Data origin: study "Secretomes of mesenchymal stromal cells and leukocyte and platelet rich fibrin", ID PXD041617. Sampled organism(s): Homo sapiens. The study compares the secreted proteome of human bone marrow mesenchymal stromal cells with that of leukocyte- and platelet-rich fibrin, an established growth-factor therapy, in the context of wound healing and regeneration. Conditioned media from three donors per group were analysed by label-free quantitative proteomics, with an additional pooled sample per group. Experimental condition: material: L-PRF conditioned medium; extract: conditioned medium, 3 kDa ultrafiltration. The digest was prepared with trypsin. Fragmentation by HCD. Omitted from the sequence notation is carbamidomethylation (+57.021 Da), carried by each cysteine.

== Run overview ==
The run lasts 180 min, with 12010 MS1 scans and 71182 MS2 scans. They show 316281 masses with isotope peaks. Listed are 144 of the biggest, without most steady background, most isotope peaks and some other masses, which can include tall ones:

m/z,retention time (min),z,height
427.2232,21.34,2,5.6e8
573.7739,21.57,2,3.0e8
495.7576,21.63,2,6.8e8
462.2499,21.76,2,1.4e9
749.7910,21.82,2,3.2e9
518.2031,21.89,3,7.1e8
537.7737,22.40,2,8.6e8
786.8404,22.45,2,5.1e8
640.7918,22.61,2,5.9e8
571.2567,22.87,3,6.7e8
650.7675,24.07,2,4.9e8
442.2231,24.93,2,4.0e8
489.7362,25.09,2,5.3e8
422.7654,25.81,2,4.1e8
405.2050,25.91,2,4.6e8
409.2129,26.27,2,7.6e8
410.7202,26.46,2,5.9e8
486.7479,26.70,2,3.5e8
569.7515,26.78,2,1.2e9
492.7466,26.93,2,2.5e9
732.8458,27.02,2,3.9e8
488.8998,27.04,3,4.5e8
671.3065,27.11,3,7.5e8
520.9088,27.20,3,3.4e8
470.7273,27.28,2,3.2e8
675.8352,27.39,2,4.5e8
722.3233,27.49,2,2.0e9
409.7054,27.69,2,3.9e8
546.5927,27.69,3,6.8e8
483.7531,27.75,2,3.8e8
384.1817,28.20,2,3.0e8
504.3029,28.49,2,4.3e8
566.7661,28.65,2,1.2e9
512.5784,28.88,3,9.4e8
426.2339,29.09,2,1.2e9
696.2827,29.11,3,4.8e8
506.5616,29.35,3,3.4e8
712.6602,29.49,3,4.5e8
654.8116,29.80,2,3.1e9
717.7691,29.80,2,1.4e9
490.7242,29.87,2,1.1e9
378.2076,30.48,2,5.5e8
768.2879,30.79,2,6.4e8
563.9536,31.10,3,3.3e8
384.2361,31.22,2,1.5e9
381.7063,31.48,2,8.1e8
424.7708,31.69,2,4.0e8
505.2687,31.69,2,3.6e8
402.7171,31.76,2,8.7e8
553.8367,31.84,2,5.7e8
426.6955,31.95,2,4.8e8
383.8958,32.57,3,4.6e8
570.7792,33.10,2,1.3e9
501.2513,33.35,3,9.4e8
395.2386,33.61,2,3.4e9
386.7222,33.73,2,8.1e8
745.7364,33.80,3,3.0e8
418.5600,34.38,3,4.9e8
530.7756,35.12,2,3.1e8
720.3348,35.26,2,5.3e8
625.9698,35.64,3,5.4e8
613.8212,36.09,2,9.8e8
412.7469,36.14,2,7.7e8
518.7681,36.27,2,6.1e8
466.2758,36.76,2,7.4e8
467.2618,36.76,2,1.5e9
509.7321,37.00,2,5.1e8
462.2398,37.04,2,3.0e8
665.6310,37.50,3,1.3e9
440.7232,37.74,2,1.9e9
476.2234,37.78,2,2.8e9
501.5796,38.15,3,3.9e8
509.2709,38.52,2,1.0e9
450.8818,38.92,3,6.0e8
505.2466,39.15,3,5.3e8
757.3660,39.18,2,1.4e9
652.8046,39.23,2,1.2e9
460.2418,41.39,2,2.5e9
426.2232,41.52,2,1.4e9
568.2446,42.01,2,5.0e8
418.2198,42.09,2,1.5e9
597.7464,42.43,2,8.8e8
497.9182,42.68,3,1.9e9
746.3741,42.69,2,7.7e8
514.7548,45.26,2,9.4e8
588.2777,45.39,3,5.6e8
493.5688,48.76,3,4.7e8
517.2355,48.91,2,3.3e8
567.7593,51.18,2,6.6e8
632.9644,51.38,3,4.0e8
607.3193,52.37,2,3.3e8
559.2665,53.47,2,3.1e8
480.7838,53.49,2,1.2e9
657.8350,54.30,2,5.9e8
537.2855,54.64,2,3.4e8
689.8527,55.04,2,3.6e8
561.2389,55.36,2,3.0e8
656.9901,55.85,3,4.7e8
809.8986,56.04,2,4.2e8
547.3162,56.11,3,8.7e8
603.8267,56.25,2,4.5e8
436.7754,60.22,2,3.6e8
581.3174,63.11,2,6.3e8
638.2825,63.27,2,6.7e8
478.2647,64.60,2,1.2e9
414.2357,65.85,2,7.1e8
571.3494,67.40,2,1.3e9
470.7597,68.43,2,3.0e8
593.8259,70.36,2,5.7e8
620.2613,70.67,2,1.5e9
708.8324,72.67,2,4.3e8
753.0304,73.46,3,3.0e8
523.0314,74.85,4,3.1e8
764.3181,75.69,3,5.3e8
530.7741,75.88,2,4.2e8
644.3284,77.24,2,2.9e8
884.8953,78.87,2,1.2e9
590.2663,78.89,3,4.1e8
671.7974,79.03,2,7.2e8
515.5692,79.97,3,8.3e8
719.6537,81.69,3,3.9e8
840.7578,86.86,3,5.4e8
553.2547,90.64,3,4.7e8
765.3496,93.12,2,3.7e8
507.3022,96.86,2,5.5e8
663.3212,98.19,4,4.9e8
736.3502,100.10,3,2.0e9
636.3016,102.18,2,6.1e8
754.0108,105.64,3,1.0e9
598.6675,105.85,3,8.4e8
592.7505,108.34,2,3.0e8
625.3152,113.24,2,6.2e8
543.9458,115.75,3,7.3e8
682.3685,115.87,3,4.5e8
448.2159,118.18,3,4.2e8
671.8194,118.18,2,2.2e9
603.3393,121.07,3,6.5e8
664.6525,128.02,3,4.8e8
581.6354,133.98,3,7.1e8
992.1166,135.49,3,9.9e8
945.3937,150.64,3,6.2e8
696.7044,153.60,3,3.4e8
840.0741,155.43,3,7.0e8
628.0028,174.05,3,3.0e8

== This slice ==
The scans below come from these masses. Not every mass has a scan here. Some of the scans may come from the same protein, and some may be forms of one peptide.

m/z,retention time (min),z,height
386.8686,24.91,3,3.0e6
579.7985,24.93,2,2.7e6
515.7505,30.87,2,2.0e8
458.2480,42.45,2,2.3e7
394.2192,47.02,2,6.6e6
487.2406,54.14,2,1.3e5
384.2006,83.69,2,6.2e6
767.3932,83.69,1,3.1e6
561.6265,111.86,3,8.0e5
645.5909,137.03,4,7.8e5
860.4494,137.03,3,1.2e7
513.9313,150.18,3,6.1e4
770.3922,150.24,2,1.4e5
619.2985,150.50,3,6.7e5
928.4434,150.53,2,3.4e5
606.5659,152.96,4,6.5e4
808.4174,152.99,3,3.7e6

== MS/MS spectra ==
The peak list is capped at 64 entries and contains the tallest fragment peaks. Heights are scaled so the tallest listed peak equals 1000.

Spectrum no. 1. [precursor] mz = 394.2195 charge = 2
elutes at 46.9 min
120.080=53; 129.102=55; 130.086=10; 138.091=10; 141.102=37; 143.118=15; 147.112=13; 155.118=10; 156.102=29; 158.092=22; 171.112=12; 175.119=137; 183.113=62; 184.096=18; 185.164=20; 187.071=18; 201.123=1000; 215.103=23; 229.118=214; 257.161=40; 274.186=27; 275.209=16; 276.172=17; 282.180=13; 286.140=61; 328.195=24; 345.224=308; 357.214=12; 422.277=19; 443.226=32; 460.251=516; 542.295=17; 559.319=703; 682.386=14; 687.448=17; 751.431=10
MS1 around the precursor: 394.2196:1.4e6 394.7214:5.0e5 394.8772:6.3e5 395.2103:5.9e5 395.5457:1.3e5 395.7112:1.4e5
Top hit: DLVDAVR (0.99)
Assigned peaks:
143.12	int AV-28
158.09	y1-17
171.11	int AV
175.12	y1
187.07	int DA
201.12	a2
215.10	int VD
229.12	b2
257.16	y2-17
274.19	y2
286.14	int VDA
328.20	y3-17
345.22	y3
443.23	y4-17
460.25	y4
542.30	y5-17
559.32	y5

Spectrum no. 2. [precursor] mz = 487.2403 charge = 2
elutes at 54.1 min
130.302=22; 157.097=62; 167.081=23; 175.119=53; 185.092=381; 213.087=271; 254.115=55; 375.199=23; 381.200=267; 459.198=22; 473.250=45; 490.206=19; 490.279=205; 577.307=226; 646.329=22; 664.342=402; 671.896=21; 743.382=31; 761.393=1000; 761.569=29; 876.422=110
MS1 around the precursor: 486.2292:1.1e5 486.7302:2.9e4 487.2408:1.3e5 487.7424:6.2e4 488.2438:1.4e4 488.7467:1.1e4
Top hit: PDPSSPAFR (0.99)
Assigned peaks:
175.12	y1
185.09	a2
213.09	b2
381.20	y7(2+)
473.25	y4-17
490.28	y4
577.31	y5
646.33	y6-18
664.34	y6
743.38	y7-18
761.39	y7
876.42	y8

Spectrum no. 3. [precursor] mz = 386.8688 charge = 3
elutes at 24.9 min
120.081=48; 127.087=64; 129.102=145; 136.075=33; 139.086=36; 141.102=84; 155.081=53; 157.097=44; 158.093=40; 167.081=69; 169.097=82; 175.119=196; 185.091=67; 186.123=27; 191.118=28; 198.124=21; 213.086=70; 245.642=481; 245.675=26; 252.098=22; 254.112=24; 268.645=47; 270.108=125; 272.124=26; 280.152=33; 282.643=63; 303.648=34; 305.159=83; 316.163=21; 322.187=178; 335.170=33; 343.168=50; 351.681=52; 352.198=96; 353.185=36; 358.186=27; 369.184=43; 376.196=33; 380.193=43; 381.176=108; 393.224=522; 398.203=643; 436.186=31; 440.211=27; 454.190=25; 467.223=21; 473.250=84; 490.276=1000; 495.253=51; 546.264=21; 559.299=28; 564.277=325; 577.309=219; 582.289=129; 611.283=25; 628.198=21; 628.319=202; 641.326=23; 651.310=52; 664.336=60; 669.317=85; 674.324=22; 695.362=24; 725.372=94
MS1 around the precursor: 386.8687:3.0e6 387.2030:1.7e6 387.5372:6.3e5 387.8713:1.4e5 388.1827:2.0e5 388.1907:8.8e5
Compared with scan 2, this peptide measures about 185.12 Da heavier. Shared peaks include scan 2's y1, y4, y5 and y6. Shifted by that mass: that scan's b2 to 398.20 (b4 here).
Top hit: KGPDPSSPAFR (0.99)
Assigned peaks:
120.08	imm. F
127.09	int GP-28
155.08	int GP
157.10	int PS-28
158.09	y1-17
167.08	int PS-18
169.10	b2-17
175.12	y1
185.09	int PS
186.12	b2
213.09	int PD
245.64	y4(2+)
254.11	int PSS-18
270.11	int GPD
272.12	int PSS
280.15	y5-18(2+)
282.64	b6-18(2+)
305.16	y2-17
316.16	int PAF
322.19	y2
376.20	y3-17
380.19	b4-18
381.18	b4-17
393.22	y3
398.20	b4
440.21	int PSSPA
473.25	y4-17
490.28	y4
495.25	b5
559.30	y5-18
564.28	b6-18
577.31	y5
582.29	b6
641.33	a7
651.31	b7-18
664.34	y6
669.32	b7

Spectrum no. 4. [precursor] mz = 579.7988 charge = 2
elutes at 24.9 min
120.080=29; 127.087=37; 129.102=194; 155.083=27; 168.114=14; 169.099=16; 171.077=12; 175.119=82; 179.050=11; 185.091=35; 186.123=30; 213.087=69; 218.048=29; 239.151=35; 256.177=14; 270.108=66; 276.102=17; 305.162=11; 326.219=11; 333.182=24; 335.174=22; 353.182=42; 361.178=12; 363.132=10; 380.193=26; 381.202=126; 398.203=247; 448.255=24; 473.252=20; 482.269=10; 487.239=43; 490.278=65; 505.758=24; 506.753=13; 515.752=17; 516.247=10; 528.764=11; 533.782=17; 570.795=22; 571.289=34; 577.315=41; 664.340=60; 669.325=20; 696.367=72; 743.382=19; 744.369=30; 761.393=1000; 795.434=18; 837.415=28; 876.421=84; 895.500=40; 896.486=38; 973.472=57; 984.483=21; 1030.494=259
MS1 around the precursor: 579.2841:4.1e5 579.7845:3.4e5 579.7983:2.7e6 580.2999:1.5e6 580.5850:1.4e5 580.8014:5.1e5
Same neutral mass as scan 3, at another charge and at about the same time. Recurring here: that scan's b2, b4, b7, y1, y4, y5 and y6.
Top hit: KGPDPSSPAFR (0.99)
Assigned peaks:
120.08	imm. F
127.09	int GP-28
155.08	int GP
168.11	b2-18
169.10	b2-17
175.12	y1
185.09	int PS
186.12	b2
213.09	int PD
270.11	int GPD
305.16	y2-17
380.19	b4-18
381.20	y7(2+)
398.20	b4
473.25	y4-17
487.24	y9(2+)
490.28	y4
515.75	y10(2+)
570.80	precursor-18(2+)
571.29	precursor-17(2+)
577.32	y5
664.34	y6
669.33	b7
743.38	y7-18
744.37	y7-17
761.39	y7
837.42	b9
876.42	y8
973.47	y9
984.48	b10
1030.49	y10

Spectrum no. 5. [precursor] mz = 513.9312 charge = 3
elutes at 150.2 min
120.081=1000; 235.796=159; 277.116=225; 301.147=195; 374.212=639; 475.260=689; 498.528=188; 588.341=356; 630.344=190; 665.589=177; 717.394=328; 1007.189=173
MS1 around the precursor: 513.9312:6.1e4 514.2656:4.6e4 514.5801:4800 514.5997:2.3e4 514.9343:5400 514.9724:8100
Top hit: NSVFDIFELTGAAR (0.90)
Assigned peaks:
120.08	imm. F
277.12	int FE
301.15	b3
374.21	y4
475.26	y5
588.34	y6
717.39	y7

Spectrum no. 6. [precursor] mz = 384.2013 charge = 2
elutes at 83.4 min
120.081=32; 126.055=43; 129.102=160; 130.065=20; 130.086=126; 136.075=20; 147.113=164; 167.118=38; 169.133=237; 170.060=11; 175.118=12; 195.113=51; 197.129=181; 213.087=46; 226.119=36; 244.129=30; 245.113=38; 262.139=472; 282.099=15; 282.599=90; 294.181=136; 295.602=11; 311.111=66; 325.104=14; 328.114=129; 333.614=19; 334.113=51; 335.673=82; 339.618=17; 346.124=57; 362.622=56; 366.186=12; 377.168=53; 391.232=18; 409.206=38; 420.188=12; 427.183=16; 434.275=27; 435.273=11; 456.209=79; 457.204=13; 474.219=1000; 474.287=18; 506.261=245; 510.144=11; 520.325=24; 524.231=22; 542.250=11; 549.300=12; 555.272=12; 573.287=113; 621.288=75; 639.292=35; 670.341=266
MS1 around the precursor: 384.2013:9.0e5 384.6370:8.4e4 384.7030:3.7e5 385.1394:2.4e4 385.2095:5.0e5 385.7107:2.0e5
Top hit: PPVPDDK (0.99)
Assigned peaks:
129.10	y1-18
130.09	y1-17
147.11	y1
167.12	a2
169.13	int PV-28
195.11	b2
197.13	int PV
213.09	int PD
244.13	y2-18
245.11	y2-17
262.14	y2
294.18	b3
328.11	int PDD
335.67	y6(2+)
377.17	y3
391.23	b4
409.21	int PVPD
427.18	int VPDD
456.21	y4-18
474.22	y4
506.26	b5
524.23	int PVPDD
555.27	y5-18
573.29	y5
621.29	b6
670.34	y6

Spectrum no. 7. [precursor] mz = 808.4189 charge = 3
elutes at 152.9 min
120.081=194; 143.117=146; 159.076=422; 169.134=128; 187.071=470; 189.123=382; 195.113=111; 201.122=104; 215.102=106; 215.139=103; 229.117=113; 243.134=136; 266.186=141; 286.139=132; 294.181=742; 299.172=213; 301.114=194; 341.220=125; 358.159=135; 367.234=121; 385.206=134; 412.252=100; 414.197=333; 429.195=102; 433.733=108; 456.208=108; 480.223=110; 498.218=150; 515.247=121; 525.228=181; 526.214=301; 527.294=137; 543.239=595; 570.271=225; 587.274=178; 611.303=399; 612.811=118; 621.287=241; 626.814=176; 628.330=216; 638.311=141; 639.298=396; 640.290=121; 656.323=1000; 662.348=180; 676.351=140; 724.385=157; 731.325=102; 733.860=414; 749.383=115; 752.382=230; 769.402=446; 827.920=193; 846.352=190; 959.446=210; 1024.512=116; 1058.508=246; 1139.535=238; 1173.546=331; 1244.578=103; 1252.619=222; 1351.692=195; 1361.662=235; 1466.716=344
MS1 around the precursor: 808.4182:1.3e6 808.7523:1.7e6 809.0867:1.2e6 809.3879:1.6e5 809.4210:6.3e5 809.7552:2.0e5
Top hit: IEDANLIPPVPDDKFQDLVDAV (0.90)
Assigned peaks:
120.08	imm. F
189.12	y2
215.14	a2
243.13	b2
286.14	y3-18
294.18	int PPV
299.17	int ANL
301.11	int DAN
341.22	int NLI
358.16	b3
385.21	y4-18
412.25	int ANLI
414.20	int DANL
429.20	b4
456.21	int PDDK
515.25	a5
525.23	b5-18
526.21	b5-17
543.24	b5
621.29	int PPVPDD
628.33	a6
638.31	b6-18
639.30	b6-17
656.32	b6
752.38	b7-17
769.40	b7
827.92	y15(2+)
1361.66	y12

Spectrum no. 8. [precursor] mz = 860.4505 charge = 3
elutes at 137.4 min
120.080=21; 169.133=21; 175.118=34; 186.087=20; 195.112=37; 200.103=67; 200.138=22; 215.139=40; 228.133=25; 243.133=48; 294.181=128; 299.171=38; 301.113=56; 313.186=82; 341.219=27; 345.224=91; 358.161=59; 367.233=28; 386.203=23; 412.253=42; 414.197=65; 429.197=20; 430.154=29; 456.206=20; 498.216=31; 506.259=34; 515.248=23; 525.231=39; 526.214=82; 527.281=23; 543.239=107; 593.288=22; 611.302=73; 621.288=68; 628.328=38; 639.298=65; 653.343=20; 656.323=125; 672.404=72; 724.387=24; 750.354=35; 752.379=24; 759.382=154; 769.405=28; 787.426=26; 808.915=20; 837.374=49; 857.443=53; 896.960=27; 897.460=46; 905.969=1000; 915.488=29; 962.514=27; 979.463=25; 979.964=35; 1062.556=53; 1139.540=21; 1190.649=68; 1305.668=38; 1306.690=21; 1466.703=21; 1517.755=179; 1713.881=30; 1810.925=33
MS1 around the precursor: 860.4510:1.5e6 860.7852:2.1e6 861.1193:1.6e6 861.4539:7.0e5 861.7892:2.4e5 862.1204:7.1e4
Against scan 7, the neutral mass is about 156.09 Da heavier. Shared peaks include scan 7's b2, b3, b4, b5, b6 and b7. Moved by the same mass, divided by the ion's charge: that scan's y2 to 345.22 (y3 here), y15(2+) to 905.97 (y16(2+) here).
Top hit: IEDANLIPPVPDDKFQDLVDAVR (0.99)
Assigned peaks:
120.08	imm. F
175.12	y1
186.09	int AN
195.11	int PP
200.14	int NL-28
215.14	a2
228.13	int NL
243.13	b2
294.18	int PPV
299.17	int ANL
301.11	int DAN
341.22	int NLI
345.22	y3
358.16	b3
412.25	int ANLI
414.20	int DANL
429.20	b4
430.15	int EDAN
456.21	int PDDK
506.26	int PPVPD
515.25	a5
525.23	b5-18
526.21	b5-17
543.24	b5
621.29	int PPVPDD
628.33	a6
639.30	b6-17
653.34	y11(2+)
656.32	b6
672.40	y6
752.38	b7-17
769.41	b7
787.43	y7
808.92	y14(2+)
857.44	y15(2+)
896.96	b16(2+)
897.46	y16-17(2+)
905.97	y16(2+)
915.49	y8
962.51	y17(2+)
1062.56	y9
1190.65	y10
1305.67	y11
1713.88	y15
1810.93	y16

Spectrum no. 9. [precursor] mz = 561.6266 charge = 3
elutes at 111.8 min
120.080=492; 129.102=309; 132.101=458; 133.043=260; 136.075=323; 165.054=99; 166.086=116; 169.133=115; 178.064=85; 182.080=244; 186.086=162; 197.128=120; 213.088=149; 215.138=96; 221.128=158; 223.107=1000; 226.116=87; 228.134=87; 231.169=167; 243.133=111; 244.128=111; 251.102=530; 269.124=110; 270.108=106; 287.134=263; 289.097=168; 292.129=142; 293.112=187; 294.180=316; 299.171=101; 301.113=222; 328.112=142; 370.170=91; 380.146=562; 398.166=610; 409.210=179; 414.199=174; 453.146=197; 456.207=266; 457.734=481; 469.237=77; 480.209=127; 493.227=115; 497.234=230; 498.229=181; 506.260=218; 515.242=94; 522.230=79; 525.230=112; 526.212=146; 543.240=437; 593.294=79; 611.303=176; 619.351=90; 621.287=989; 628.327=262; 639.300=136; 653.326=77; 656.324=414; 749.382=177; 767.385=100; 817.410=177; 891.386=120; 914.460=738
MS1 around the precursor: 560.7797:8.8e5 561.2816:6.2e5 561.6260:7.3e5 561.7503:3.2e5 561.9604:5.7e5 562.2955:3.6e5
Compared with scan 7, this peptide measures about 740.38 Da lighter. Recurring here: scan 7's b2, b5 and b6. Shifted by that mass, divided by the ion's charge: that scan's y12 to 621.29 (y5 here), y15(2+) to 457.73 (y8(2+) here).
Top hit: IEDANLIPPVPDDKF (0.99)
Assigned peaks:
120.08	imm. F
166.09	y1
215.14	a2
243.13	b2
294.18	y2
299.17	int ANL
301.11	int DAN
328.11	int PDD
409.21	y3
414.20	int DANL
456.21	int PDDK
457.73	y8(2+)
506.26	int PPVPD
515.24	a5
525.23	b5-18
526.21	b5-17
543.24	b5
621.29	y5
628.33	a6
639.30	b6-17
656.32	b6
817.41	y7
914.46	y8

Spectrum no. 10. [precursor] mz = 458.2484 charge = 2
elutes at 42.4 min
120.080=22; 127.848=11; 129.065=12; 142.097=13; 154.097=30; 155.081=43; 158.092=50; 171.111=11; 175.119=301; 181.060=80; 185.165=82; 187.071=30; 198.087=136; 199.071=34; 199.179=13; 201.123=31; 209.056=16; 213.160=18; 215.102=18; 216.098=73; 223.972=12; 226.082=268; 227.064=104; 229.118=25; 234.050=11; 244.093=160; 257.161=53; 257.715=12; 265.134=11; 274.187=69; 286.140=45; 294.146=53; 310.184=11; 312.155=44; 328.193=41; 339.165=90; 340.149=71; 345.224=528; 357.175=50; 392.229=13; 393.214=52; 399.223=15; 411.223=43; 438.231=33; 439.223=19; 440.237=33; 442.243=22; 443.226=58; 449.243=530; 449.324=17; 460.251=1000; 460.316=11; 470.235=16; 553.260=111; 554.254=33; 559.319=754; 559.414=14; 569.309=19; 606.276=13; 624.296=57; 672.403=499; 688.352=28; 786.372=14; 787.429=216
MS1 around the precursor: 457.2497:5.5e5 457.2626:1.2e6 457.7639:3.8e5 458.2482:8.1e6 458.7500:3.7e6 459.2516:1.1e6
Against scan 1, the neutral mass is about 128.06 Da heavier. The peaks in common include scan 1's y1, y2, y3, y4 and y5. Shifted by that mass: that scan's b2 to 357.18 (b3 here).
Top hit: QDLVDAVR (0.99)
Assigned peaks:
158.09	y1-17
171.11	int AV
175.12	y1
185.17	int LV-28
187.07	int DA
201.12	int DL-28
213.16	int LV
215.10	int VD
216.10	a2
226.08	b2-18
227.06	b2-17
229.12	int DL
244.09	b2
257.16	y2-17
274.19	y2
286.14	int VDA
339.17	b3-18
340.15	b3-17
345.22	y3
357.18	b3
399.22	int LVDA
438.23	b4-18
442.24	y4-18
443.23	y4-17
449.24	precursor-18(2+)
460.25	y4
553.26	b5-18
559.32	y5
624.30	b6-18
672.40	y6
787.43	y7

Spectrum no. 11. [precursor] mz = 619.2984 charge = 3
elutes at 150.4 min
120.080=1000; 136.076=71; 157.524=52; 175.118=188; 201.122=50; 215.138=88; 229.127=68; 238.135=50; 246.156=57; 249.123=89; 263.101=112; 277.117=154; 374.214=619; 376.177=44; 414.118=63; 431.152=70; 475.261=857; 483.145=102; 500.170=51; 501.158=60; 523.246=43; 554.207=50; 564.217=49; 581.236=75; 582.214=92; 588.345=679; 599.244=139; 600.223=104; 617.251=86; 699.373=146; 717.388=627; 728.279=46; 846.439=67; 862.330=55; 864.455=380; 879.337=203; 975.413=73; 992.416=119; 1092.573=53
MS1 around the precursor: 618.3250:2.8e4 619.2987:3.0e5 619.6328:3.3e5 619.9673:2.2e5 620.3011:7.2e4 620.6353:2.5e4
Against scan 5, this peptide measures about 316.10 Da heavier. Recurring here: scan 5's y4, y5, y6 and y7. Moved by the same mass: scan 5's b3 to 617.25 (b7 here).
Top hit: SGGDNSVFDIFELTGAAR (0.99)
Assigned peaks:
120.08	imm. F
175.12	y1
215.14	int LT
229.13	y2-17
238.14	y5(2+)
246.16	y2
249.12	int FE-28
263.10	int FD
277.12	int FE
374.21	y4
431.15	b5
475.26	y5
500.17	b6-18
501.16	b6-17
588.35	y6
599.24	b7-18
600.22	b7-17
617.25	b7
699.37	y7-18
717.39	y7
846.44	y8-18
864.46	y8
1092.57	y10

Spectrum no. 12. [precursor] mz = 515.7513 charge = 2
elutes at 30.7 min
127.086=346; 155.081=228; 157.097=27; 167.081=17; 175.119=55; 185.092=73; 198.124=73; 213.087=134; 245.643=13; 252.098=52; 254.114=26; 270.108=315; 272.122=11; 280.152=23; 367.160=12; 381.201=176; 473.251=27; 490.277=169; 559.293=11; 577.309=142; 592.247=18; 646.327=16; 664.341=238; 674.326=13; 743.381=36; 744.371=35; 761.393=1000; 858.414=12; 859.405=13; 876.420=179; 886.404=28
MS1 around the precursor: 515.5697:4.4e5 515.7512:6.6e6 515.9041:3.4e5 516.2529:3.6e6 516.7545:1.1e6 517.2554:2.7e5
Against scan 2, the neutral mass is about 57.02 Da heavier. Shared peaks include scan 2's y1, y4, y5, y6, y7, y7(2+) and y8. Moved by the same mass: that scan's b2 to 270.11 (b3 here).
Top hit: GPDPSSPAFR (0.99)
Assigned peaks:
127.09	a2
155.08	b2
157.10	int PS-28
167.08	int PS-18
175.12	y1
185.09	int PS
213.09	int PD
252.10	b3-18
254.11	int PSS-18
270.11	b3
272.12	int PSS
280.15	y5-18(2+)
367.16	b4
381.20	y7(2+)
473.25	y4-17
490.28	y4
559.29	y5-18
577.31	y5
646.33	y6-18
664.34	y6
743.38	y7-18
744.37	y7-17
761.39	y7
858.41	y8-18
876.42	y8

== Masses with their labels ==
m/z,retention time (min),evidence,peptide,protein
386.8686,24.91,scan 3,KGPDPSSPAFR,THBS1
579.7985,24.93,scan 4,KGPDPSSPAFR,THBS1
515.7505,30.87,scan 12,GPDPSSPAFR,THBS1
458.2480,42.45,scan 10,QDLVDAVR,THBS1
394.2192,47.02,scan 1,DLVDAVR,THBS1
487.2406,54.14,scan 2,PDPSSPAFR,THBS1
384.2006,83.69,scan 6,PPVPDDK,THBS1
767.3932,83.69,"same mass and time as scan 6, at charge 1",PPVPDDK,THBS1
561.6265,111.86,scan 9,IEDANLIPPVPDDKF,THBS1
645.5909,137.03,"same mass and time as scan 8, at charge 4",IEDANLIPPVPDDKFQDLVDAVR,THBS1
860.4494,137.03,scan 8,IEDANLIPPVPDDKFQDLVDAVR,THBS1
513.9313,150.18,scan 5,NSVFDIFELTGAAR,THBS1
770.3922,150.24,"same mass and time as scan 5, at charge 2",NSVFDIFELTGAAR,THBS1
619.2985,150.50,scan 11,SGGDNSVFDIFELTGAAR,THBS1
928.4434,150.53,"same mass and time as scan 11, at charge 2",SGGDNSVFDIFELTGAAR,THBS1
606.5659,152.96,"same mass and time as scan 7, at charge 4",IEDANLIPPVPDDKFQDLVDAV,THBS1
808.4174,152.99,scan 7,IEDANLIPPVPDDKFQDLVDAV,THBS1

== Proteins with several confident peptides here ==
- Scans 1, 2, 3, 4, 5, 6, 7, 8, 9, 10, 11 and 12: 11 peptides of Thrombospondin-1 (THBS1, P07996). These scans cover residues 24-41 and 50-83 of its 1170 residues.